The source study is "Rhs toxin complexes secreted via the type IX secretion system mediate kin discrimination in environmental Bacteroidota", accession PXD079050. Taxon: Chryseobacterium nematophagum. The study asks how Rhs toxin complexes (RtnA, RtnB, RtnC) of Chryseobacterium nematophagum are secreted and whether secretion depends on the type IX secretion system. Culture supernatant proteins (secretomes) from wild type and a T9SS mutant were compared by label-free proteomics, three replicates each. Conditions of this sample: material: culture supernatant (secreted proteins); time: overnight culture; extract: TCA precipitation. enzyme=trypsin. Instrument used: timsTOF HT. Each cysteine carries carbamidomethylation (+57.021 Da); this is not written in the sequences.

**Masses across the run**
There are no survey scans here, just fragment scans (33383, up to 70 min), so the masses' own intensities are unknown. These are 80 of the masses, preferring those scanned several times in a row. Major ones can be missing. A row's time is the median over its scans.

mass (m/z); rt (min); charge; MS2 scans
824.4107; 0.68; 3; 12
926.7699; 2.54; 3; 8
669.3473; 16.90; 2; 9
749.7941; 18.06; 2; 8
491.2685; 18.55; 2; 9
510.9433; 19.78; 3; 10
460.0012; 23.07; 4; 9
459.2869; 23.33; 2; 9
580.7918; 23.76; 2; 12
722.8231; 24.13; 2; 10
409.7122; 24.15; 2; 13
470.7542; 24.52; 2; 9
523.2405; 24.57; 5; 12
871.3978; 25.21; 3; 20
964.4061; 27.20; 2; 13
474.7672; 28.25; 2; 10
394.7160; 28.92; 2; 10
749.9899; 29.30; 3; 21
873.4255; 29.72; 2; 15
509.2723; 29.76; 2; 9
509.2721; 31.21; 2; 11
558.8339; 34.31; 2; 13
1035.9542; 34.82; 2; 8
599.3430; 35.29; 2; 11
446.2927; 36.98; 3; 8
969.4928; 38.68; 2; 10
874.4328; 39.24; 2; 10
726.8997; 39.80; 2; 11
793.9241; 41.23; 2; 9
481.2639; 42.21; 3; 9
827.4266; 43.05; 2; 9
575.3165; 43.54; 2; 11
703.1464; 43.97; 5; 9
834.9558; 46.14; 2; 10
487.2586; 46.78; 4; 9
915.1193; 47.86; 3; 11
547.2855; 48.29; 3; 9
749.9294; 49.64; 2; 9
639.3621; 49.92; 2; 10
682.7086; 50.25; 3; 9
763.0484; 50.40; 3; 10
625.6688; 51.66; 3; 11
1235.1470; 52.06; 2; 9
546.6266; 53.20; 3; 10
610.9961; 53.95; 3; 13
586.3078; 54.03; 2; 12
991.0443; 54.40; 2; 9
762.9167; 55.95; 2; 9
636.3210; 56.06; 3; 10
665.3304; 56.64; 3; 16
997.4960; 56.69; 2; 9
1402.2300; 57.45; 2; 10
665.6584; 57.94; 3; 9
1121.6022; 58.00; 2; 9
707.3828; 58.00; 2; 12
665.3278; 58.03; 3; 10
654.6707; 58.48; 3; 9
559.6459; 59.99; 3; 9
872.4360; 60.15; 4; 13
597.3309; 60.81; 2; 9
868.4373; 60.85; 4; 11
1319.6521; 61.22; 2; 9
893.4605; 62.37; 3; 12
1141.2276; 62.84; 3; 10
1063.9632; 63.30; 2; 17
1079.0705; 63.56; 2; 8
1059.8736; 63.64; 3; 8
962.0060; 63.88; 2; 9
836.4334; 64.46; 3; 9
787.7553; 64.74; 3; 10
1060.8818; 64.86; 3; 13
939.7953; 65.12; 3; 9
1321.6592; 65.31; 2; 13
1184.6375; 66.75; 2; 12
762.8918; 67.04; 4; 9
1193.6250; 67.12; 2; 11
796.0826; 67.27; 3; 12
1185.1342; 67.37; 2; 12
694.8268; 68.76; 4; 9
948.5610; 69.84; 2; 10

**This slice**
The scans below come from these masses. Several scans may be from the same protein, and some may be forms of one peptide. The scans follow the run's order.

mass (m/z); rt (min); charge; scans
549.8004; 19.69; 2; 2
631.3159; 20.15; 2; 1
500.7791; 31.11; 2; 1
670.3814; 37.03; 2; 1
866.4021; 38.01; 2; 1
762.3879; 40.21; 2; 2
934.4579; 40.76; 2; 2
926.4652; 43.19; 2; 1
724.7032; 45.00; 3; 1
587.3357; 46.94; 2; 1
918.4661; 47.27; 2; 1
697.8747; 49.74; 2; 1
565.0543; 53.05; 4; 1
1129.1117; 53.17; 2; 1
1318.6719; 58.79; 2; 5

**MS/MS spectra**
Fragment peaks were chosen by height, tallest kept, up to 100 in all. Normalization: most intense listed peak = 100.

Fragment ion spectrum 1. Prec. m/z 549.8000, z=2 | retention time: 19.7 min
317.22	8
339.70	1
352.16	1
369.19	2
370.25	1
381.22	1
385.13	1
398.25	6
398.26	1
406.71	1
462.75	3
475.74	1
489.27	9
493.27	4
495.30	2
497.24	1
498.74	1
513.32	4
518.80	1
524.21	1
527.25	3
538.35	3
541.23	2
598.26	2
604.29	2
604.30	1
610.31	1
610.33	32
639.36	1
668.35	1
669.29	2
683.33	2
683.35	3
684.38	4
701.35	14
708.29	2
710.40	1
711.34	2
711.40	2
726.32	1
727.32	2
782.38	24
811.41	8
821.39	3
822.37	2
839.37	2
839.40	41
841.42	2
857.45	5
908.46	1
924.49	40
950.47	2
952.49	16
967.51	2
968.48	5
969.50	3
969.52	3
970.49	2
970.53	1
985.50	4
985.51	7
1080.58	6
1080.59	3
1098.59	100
Best match: IQRPN[Deamidated]GDGLK
How sure: 0.99
Also possible: n/a
Ions assigned: y3 (317.22) | int(RPN[Deamidated]) (369.19) | a3 (370.25) | b3-NH3 (381.22) | int(PN[Deamidated]GD) (385.13) | b3 (398.25) | y5 (489.27) | b4 (495.30) | y6 (604.29) | b5 (610.33) | y7-H2O (683.33) | y7 (701.35) | b7 (782.38) | a8 (811.41) | b8-H2O (821.39) | b8-NH3 (822.37) | b8 (839.40) | y8 (857.45) | a9 (924.49) | b9 (952.49) | y9-H2O (967.51) | y9-NH3 (968.48) | y9 (985.50) | precursor (1098.59)

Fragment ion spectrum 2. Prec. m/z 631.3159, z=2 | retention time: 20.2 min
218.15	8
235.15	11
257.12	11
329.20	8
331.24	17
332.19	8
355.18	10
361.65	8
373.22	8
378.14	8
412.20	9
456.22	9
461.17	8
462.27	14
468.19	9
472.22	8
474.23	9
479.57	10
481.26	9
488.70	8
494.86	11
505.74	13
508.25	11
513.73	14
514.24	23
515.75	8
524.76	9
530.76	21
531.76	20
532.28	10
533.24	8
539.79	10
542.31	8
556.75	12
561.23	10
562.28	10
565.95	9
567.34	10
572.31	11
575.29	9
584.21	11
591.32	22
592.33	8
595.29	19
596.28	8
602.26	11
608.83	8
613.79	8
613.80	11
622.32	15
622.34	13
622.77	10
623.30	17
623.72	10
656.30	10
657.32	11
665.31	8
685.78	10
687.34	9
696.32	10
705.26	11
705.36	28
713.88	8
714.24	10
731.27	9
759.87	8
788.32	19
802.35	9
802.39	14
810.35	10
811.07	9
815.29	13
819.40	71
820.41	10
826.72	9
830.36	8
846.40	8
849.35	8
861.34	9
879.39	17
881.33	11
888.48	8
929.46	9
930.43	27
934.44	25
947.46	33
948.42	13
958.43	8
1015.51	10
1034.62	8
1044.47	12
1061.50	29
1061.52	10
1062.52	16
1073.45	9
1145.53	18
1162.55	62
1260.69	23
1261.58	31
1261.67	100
Best match: VTNQNNEMIAK
How sure: 0.99
Also possible: n/a
Ions assigned: y2 (218.15) | y3 (331.24) | y4 (462.27) | y8²⁺ (474.23) | y5 (591.32) | precursor-H2O²⁺ (622.32) | y6-H2O (687.34) | y6 (705.36) | y7-NH3 (802.39) | y7 (819.40) | y8-H2O (929.46) | y8-NH3 (930.43) | y8 (947.46) | b9 (1044.47) | y9 (1061.50) | y10-NH3 (1145.53) | y10 (1162.55)

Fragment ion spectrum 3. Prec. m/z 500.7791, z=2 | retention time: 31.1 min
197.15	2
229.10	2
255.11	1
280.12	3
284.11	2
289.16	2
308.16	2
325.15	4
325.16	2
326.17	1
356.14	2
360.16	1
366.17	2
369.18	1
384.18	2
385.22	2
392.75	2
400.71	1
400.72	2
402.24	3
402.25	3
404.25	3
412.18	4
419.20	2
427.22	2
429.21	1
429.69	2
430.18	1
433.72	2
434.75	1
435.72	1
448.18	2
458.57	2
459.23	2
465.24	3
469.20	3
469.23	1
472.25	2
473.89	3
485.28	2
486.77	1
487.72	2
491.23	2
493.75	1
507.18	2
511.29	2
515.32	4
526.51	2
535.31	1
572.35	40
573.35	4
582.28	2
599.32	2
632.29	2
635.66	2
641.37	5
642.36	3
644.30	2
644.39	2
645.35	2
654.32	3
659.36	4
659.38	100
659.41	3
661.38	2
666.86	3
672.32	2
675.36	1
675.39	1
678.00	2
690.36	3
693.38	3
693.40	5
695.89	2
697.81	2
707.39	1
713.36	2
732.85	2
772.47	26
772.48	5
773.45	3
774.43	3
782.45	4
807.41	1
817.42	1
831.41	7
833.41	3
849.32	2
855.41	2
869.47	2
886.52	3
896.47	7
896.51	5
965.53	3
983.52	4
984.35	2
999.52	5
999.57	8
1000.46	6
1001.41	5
Best match: NNISGILNR
How sure: 0.99
Also possible: n/a
Ions assigned: b2 (229.10) | y2 (289.16) | b3-NH3 (325.15) | y3-NH3 (385.22) | y3 (402.24) | b4-NH3 (412.18) | b4 (429.21) | y8-H2O²⁺ (434.75) | b5-NH3 (469.20) | y4 (515.32) | y5 (572.35) | b6-NH3 (582.28) | b6 (599.32) | y6-H2O (641.37) | y6-NH3 (642.36) | y6 (659.38) | y7 (772.47) | y8-NH3 (869.47) | y8 (886.52)

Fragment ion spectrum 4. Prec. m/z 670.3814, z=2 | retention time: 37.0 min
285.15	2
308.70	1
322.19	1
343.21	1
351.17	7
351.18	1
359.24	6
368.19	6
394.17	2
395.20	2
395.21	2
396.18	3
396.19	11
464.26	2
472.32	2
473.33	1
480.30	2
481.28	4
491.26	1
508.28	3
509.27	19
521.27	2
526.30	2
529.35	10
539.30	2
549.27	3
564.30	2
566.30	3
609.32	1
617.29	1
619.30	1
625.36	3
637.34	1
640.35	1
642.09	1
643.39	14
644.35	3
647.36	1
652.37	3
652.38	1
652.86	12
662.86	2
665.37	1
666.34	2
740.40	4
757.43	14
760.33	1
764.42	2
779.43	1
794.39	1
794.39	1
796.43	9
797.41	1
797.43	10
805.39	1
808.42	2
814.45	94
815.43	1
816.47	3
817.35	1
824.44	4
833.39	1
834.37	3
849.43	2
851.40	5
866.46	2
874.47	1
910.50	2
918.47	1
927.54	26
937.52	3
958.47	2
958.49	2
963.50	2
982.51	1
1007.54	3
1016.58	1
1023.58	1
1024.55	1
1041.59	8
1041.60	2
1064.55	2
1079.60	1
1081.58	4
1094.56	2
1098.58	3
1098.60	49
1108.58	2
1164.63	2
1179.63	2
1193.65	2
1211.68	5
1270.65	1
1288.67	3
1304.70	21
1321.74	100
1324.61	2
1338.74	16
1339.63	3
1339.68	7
Best match: QLGNLGNNGLLAR
How sure: 0.99
Also possible: n/a
Ions assigned: y3 (359.24) | b4-H2O (395.20) | b4-NH3 (396.19) | y4 (472.32) | b5-H2O (508.28) | b5-NH3 (509.27) | b5 (526.30) | y5 (529.35) | b6-NH3 (566.30) | y6 (643.39) | y7 (757.43) | b8-NH3 (794.39) | y8-NH3 (797.43) | y8 (814.45) | b9-NH3 (851.40) | y9-NH3 (910.50) | y9 (927.54) | b10-H2O (963.50) | y10-NH3 (1024.55) | y10 (1041.59) | y11-NH3 (1081.58) | y11 (1098.60) | y12 (1211.68)

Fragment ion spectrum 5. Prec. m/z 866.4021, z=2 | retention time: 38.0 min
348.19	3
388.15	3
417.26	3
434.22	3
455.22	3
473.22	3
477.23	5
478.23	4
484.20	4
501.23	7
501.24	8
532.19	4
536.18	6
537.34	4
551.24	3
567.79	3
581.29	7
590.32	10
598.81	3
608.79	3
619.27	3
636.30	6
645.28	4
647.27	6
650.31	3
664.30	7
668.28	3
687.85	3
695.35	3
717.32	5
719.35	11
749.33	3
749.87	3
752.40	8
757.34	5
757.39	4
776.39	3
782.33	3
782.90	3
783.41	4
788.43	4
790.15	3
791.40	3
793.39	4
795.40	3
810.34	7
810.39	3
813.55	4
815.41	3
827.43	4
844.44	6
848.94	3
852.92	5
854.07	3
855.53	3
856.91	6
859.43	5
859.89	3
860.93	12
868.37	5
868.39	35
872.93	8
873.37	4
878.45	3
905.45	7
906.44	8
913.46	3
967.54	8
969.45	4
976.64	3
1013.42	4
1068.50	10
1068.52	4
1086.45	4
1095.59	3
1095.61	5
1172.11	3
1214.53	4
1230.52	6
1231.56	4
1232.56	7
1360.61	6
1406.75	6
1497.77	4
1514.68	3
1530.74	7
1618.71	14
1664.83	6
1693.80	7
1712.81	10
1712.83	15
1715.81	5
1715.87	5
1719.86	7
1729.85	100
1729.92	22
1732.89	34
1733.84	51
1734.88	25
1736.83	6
Best match: ISGNEYYWEIENSK
How sure: 0.99
Also possible: n/a
Ions assigned: y3 (348.19) | y4 (477.23) | b5-NH3 (484.20) | b5 (501.23) | y5 (590.32) | a6 (636.30) | b6-NH3 (647.27) | b6 (664.30) | y6 (719.35) | y12-H2O²⁺ (757.34) | b7-NH3 (810.34) | y7 (905.45) | b8 (1013.42) | y8 (1068.50) | y9-NH3 (1214.53) | y9 (1231.56) | y10 (1360.61) | y12-NH3 (1514.68) | y13 (1618.71)

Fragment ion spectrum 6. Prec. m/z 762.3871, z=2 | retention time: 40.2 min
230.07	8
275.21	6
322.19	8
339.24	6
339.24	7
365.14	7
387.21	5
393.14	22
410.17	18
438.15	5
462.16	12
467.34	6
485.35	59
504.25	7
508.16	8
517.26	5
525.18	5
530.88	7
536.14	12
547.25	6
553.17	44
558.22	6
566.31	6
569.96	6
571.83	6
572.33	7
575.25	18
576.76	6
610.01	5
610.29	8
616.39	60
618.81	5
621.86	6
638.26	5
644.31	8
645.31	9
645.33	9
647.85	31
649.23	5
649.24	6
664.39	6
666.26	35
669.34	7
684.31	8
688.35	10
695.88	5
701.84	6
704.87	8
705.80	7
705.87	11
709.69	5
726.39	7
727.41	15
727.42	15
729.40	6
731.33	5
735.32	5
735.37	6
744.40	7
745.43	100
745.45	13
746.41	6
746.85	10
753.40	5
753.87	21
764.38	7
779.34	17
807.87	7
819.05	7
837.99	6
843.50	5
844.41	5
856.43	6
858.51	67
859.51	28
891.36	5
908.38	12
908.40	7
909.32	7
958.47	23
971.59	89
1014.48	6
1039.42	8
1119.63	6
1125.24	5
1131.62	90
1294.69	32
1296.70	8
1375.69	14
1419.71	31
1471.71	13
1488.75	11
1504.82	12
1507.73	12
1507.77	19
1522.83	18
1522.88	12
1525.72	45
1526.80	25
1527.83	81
Best match: DNYCLIEMPIKK
How sure: 0.99
Also possible: n/a
Ions assigned: b2 (230.07) | y2 (275.21) | a3 (365.14) | int(CLI) (387.21) | b3 (393.14) | int(NYC) (438.15) | y4 (485.35) | b4-NH3 (536.14) | b4 (553.17) | y9²⁺ (566.31) | y5 (616.39) | a5 (638.26) | y10²⁺ (647.85) | b5-NH3 (649.23) | b5 (666.26) | y11²⁺ (704.87) | y6-H2O (727.42) | y6 (745.43) | precursor-NH3²⁺ (753.87) | b6 (779.34) | y7 (858.51) | b7-NH3 (891.36) | b7 (908.38) | y8 (971.59) | b8 (1039.42) | y9 (1131.62) | y10 (1294.69)

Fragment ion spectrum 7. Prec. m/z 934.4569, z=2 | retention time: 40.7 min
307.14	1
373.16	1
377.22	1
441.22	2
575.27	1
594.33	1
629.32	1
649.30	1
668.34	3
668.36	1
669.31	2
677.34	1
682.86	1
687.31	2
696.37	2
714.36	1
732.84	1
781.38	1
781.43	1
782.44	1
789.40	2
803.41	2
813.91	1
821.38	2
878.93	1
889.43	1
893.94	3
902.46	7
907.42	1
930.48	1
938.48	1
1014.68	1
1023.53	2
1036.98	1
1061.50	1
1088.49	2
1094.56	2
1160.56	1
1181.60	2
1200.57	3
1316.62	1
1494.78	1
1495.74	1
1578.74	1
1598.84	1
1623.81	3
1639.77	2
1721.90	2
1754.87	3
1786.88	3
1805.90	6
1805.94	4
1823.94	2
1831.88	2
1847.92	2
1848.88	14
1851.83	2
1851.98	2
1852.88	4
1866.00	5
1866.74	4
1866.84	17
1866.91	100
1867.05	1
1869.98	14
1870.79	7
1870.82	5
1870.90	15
Best match: M[Oxidation]PQGGSLSANQINLFM[Oxidation]K
How sure: 0.90
Also possible: n/a
Ions assigned: b3 (373.16) | y3-CH4SO (377.22) | y3 (441.22) | y5 (668.34) | b7 (687.31) | b9-CH4SO (781.38) | y6 (781.43) | y15-H2O²⁺ (803.41) | precursor-CH4SO²⁺ (902.46) | y8 (1023.53) | y9 (1094.56) | y10 (1181.60) | b12 (1200.57) | y14 (1495.74) | y15 (1623.81)

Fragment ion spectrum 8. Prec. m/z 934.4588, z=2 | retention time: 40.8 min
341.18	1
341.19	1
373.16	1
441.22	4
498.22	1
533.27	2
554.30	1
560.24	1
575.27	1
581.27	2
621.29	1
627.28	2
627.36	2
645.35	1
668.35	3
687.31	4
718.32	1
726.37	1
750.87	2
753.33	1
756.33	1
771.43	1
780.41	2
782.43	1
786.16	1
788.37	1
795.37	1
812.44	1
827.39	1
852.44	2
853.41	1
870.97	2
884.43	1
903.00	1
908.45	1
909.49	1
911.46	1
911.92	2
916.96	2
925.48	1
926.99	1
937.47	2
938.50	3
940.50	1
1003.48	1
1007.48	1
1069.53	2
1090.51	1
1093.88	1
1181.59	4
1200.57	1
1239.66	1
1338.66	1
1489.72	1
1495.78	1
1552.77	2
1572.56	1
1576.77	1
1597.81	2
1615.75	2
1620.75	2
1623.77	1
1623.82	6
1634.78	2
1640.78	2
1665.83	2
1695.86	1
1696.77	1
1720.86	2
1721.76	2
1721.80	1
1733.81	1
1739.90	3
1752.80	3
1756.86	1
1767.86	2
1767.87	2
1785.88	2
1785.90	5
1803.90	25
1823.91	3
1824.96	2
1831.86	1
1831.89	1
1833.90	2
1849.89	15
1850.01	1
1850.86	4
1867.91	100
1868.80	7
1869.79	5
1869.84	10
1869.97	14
The same precursor as scan 7 and at about the same time. Shared peaks include that scan's b3, b7, b12, y3, y5, y10 and y15.
Best match: M[Oxidation]PQGGSLSANQINLFM[Oxidation]K
How sure: 0.90
Also possible: n/a
Ions assigned: b3 (373.16) | y3 (441.22) | y4 (554.30) | y5 (668.35) | b7 (687.31) | b8-H2O (756.33) | y16-NH3²⁺ (852.44) | y7 (909.49) | y10 (1181.59) | b12 (1200.57) | y14 (1495.78) | y15 (1623.82) | y16 (1720.86) | b16 (1721.80) | precursor (1867.91)

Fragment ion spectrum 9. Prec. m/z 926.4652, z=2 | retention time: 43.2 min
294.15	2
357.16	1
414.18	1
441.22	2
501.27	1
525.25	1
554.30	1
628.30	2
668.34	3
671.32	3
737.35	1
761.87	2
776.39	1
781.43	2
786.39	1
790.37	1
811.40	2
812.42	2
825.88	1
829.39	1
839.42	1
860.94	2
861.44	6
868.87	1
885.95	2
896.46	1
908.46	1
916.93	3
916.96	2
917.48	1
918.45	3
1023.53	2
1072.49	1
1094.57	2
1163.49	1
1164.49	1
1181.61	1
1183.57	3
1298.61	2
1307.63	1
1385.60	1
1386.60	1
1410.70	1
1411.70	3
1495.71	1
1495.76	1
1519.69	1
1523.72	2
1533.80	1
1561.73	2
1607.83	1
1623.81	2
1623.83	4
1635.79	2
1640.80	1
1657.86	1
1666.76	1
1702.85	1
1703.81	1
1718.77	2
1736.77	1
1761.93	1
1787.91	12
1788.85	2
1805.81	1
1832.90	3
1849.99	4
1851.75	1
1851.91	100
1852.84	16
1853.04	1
Compared with scan 7, the neutral mass is about 15.98 Da lighter. Recurring here: scan 7's y3, y5, y6, y8, y9, y10, y14 and y15. Shifted by that mass: scan 7's b7 to 671.32.
Best match: MPQGGSLSANQINLFM[Oxidation]K
How sure: 0.90
Also possible: n/a
Ions assigned: y2 (294.15) | b3 (357.16) | b4 (414.18) | y3 (441.22) | y4 (554.30) | y5 (668.34) | b7 (671.32) | y6 (781.43) | y15²⁺ (812.42) | b9 (829.39) | y16²⁺ (860.94) | y8 (1023.53) | y9 (1094.57) | y10 (1181.61) | b13 (1298.61) | b14 (1411.70) | y14 (1495.76) | y15 (1623.81) | y16-H2O (1702.85) | precursor (1851.91)

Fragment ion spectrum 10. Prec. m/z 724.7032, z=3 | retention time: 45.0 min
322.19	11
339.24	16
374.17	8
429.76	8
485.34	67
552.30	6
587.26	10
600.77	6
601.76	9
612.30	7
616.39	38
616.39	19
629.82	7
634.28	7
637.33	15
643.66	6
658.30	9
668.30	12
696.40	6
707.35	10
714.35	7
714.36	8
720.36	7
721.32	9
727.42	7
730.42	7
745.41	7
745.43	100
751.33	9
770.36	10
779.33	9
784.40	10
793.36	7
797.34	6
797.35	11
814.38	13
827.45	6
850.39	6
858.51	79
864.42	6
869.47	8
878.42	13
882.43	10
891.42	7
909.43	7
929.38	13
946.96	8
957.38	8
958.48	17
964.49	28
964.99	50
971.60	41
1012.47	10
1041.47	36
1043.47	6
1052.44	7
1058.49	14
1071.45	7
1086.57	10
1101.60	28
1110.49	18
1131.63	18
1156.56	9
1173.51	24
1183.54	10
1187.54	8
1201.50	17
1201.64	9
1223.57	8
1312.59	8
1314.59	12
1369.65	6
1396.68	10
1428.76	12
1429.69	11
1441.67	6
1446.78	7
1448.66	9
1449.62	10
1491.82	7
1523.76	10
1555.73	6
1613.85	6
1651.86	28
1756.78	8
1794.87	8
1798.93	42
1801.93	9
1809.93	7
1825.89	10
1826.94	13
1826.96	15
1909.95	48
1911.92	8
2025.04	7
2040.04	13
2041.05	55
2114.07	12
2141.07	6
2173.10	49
Compared with scan 6, the neutral mass is about 648.33 Da heavier. The peaks in common include that scan's y4, y5, y6, y7, y8 and y9. Shifted by that mass: scan 6's b3 to 1041.47 (b8 here), b4 to 1201.50 (b9 here), b5 to 1314.59 (b10 here).
Best match: MIEFKDNYCLIEMPIKK
How sure: 0.99
Also possible: n/a
Ions assigned: int(PIK) (339.24) | y7²⁺ (429.76) | y4 (485.34) | y5 (616.39) | b11²⁺ (714.35) | y6-H2O (727.42) | y6 (745.43) | y7 (858.51) | y15²⁺ (964.49) | y15²⁺+i (964.99) | y8 (971.60) | b8 (1041.47) | y9 (1131.63) | a9 (1173.51) | b9 (1201.50) | b10 (1314.59) | y12 (1523.76) | y13 (1651.86) | y14 (1798.93) | y15-H2O (1909.95) | y16 (2041.05)

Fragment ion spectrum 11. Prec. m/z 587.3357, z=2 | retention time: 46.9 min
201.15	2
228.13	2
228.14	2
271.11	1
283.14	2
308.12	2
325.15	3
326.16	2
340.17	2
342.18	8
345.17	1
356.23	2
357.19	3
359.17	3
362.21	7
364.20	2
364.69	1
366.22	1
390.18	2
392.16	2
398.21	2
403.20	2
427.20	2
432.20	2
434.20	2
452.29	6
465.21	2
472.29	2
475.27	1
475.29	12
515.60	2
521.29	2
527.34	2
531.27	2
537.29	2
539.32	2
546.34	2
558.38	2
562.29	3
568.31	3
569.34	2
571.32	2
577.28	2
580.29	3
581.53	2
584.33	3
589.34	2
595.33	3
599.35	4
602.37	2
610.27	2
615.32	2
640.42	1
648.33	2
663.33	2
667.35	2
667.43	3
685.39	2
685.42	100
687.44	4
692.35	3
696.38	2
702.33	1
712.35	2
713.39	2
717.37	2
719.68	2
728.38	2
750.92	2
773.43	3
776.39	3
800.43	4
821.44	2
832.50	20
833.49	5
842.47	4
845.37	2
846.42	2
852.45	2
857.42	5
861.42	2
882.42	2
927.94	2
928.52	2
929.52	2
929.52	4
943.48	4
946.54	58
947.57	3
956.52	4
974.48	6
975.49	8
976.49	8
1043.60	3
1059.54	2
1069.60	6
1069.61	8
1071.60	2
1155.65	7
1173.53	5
Best match: NINFPLLQSK
How sure: 0.99
Also possible: n/a
Ions assigned: b2 (228.13) | b3-NH3 (325.15) | b3 (342.18) | y3-NH3 (345.17) | int(NFP) (359.17) | y3 (362.21) | int(PLLQ) (452.29) | y4 (475.29) | int(PLLQS) (539.32) | y6-H2O (667.43) | y6 (685.42) | y7 (832.50) | y8-H2O (928.52) | y8-NH3 (929.52) | y8 (946.54)

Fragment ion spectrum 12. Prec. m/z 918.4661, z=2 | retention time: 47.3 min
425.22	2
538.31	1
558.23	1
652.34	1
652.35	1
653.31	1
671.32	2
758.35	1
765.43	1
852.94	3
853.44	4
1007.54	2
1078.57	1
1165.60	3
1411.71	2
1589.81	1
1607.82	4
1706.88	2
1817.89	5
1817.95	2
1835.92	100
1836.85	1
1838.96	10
Against scan 9, the neutral mass is about 16.00 Da lighter. The peaks in common include scan 9's b7 and b14. Shifted by that mass: that scan's y3 to 425.22, y4 to 538.31, y5 to 652.35, y6 to 765.43, y8 to 1007.54.
Best match: MPQGGSLSANQINLFMK
How sure: 0.99
Also possible: n/a
Ions assigned: y3 (425.22) | y4 (538.31) | b6 (558.23) | y5 (652.35) | b7-H2O (653.31) | b7 (671.32) | b8 (758.35) | y6 (765.43) | y16²⁺ (852.94) | y16²⁺+i (853.44) | y8 (1007.54) | y9 (1078.57) | y10 (1165.60) | b14 (1411.71) | y15-H2O (1589.81) | y15 (1607.82) | precursor (1835.92)

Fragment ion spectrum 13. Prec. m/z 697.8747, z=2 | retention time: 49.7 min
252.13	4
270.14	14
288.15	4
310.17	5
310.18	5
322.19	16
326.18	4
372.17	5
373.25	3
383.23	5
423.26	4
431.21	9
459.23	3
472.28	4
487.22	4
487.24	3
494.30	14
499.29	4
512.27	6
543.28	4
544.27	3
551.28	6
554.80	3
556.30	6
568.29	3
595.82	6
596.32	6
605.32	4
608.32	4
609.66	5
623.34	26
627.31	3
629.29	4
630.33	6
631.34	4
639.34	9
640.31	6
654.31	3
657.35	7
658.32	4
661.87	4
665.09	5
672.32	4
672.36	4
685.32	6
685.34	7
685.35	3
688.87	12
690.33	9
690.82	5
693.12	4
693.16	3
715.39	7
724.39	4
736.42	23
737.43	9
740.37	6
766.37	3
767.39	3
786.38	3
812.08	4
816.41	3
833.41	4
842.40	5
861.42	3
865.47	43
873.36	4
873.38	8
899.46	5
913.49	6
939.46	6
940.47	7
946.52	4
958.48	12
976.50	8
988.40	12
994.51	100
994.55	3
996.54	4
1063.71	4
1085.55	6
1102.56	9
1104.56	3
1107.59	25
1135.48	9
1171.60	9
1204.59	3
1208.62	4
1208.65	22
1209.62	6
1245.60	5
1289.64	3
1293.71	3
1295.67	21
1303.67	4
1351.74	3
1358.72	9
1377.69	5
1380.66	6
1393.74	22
Best match: VSTIEELEALYK
How sure: 0.99
Also possible: n/a
Ions assigned: b3-H2O (270.14) | b3 (288.15) | y2 (310.17) | int(IEE) (372.17) | b4-H2O (383.23) | y3 (423.26) | int(STIE) (431.21) | y4 (494.30) | b5-H2O (512.27) | y10-H2O²⁺ (595.82) | y10-NH3²⁺ (596.32) | y5-H2O (605.32) | y5 (623.34) | y11-H2O²⁺ (639.34) | precursor-H2O²⁺ (688.87) | y6 (736.42) | y7 (865.47) | y8-H2O (976.50) | y8 (994.51) | b10 (1085.55) | y9 (1107.59) | y10 (1208.65) | y11 (1295.67)

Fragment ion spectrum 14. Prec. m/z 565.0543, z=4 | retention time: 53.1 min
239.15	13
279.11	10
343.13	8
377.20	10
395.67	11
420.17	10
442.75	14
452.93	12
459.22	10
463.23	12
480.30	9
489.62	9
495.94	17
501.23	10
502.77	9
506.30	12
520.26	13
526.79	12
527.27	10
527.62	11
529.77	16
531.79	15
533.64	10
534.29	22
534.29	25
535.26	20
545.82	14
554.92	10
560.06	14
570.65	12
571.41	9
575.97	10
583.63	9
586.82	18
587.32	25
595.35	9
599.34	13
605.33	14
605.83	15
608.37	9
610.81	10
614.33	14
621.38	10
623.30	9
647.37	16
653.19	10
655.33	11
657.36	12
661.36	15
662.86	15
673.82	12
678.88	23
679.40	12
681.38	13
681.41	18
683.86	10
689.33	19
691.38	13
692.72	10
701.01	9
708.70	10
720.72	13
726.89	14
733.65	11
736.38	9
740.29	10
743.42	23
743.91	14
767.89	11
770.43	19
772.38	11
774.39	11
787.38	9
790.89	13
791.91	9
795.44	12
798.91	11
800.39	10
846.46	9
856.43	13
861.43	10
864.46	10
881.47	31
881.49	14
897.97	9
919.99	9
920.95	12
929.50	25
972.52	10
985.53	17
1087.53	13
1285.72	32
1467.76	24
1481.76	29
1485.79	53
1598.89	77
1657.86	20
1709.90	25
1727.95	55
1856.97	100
Relative to scan 13, the neutral mass is about 862.45 Da heavier. Shifted by that mass: scan 13's y3 to 1285.72 (y11 here), y5 to 1485.79 (y13 here), y6 to 1598.89 (y14 here), y7 to 1727.95 (y15 here), y8 to 1856.97 (y16 here).
Best match: VSTIEELEALYKEAGIHNIK
How sure: 0.90
Also possible: n/a
Ions assigned: y12³⁺ (452.93) | y13³⁺ (495.94) | y14³⁺ (533.64) | int(LYKE) (534.29) | y10²⁺ (586.82) | y10²⁺+i (587.32) | y17³⁺ (657.36) | y12²⁺ (678.88) | y6 (681.41) | y13²⁺ (743.42) | y15²⁺ (864.46) | y8 (881.49) | y16-H2O²⁺ (919.99) | y17²⁺ (985.53) | y11 (1285.72) | y13 (1485.79) | y14 (1598.89) | y15-H2O (1709.90) | y15 (1727.95) | y16 (1856.97)

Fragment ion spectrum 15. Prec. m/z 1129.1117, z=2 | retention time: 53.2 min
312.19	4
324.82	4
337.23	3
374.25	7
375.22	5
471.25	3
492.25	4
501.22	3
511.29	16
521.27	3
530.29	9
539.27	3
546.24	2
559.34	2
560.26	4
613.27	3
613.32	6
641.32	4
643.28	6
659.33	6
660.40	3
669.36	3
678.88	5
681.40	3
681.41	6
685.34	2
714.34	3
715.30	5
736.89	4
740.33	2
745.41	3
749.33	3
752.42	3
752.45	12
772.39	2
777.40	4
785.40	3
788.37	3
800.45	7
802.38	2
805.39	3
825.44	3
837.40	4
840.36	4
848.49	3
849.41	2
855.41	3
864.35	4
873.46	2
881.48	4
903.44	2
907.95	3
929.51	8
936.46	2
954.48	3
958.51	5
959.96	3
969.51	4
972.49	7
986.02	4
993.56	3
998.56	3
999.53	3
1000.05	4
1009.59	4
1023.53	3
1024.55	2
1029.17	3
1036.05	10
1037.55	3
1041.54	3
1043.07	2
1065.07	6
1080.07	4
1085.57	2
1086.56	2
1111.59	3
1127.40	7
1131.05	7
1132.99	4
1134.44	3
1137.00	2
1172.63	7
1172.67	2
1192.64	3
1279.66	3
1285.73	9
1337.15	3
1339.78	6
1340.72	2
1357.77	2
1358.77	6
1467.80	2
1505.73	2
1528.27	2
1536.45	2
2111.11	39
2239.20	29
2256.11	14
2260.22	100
Same neutral mass as scan 14, in a different charge state and at about the same time. The peaks in common include scan 14's y6, y8, y11 and y12²⁺.
Best match: VSTIEELEALYKEAGIHNIK
How sure: 0.99
Also possible: n/a
Ions assigned: y3 (374.25) | y4 (511.29) | b5 (530.29) | b6-H2O (641.32) | b6 (659.33) | y12²⁺ (678.88) | y6 (681.41) | y7 (752.45) | b7 (772.39) | y8 (881.48) | b9-H2O (954.48) | b9 (972.49) | b18²⁺ (999.53) | y9 (1009.59) | y18²⁺ (1036.05) | b10 (1085.57) | y10 (1172.63) | y11 (1285.73) | y13-H2O (1467.80) | b19 (2111.11)

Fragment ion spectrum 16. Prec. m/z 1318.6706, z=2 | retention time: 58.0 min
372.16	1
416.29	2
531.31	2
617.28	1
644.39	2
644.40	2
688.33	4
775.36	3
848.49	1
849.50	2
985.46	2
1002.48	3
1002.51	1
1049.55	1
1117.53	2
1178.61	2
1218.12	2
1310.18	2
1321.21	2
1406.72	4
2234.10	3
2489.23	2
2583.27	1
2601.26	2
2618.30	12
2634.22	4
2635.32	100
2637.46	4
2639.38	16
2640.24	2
Best match: unassigned
Part of the spectrum fits: SNISTNASNLNLDLENSGFLDAVVK, charge 2, m/z 1318.17; its peaks: y4 (416.29) | y5 (531.31) | y6 (644.40) | b7 (688.33) | b8 (775.36) | y8 (848.49) | b10 (1002.48) | y11 (1178.61) | y13 (1406.72) | b24 (2489.23)

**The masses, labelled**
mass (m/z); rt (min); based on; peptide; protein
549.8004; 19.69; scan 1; IQRPN[Deamidated]GDGLK; Cytochrome c domain-containing protein (A0A3M7L613)
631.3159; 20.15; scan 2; VTNQNNEMIAK; Hotdog fold thioesterase (A0A3M7LCJ1)
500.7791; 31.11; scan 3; NNISGILNR; Cytochrome c domain-containing protein (A0A3M7L613)
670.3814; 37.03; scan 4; QLGNLGNNGLLAR; Uncharacterized protein (A0A3M7L930)
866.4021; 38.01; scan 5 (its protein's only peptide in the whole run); ISGNEYYWEIENSK; Uncharacterized protein (A0A3M7LCE5) (rests on one peptide)
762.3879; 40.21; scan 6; DNYCLIEMPIKK; Hotdog fold thioesterase (A0A3M7LCJ1)
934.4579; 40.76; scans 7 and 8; M[Oxidation]PQGGSLSANQINLFM[Oxidation]K; Cytochrome c domain-containing protein (A0A3M7L613)
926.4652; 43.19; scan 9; MPQGGSLSANQINLFM[Oxidation]K; Cytochrome c domain-containing protein (A0A3M7L613)
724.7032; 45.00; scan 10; MIEFKDNYCLIEMPIKK; Hotdog fold thioesterase (A0A3M7LCJ1)
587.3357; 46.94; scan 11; NINFPLLQSK; Uncharacterized protein (A0A3M7L930)
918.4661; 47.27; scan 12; MPQGGSLSANQINLFMK; Cytochrome c domain-containing protein (A0A3M7L613)
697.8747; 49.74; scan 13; VSTIEELEALYK; Uncharacterized protein (A0A3M7L930)
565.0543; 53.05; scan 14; VSTIEELEALYKEAGIHNIK; Uncharacterized protein (A0A3M7L930)
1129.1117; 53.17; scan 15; VSTIEELEALYKEAGIHNIK; Uncharacterized protein (A0A3M7L930)
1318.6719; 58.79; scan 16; not assigned; -

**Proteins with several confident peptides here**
- Scans 1, 3, 7, 8, 9 and 12: 3 peptides of Cytochrome c domain-containing protein (D1632_17150, A0A3M7L613). These scans cover residues 85-120 of its 129 residues.
- Scans 2, 6 and 10: 3 peptides of Hotdog fold thioesterase (D1632_04595, A0A3M7LCJ1). These scans cover residues 24-40 and 112-122 of its 137 residues.
- Scans 4, 11, 13, 14 and 15: 4 peptides of Uncharacterized protein (D1632_16810, A0A3M7L930). These scans cover residues 72-81, 85-104 and 147-159 of its 228 residues.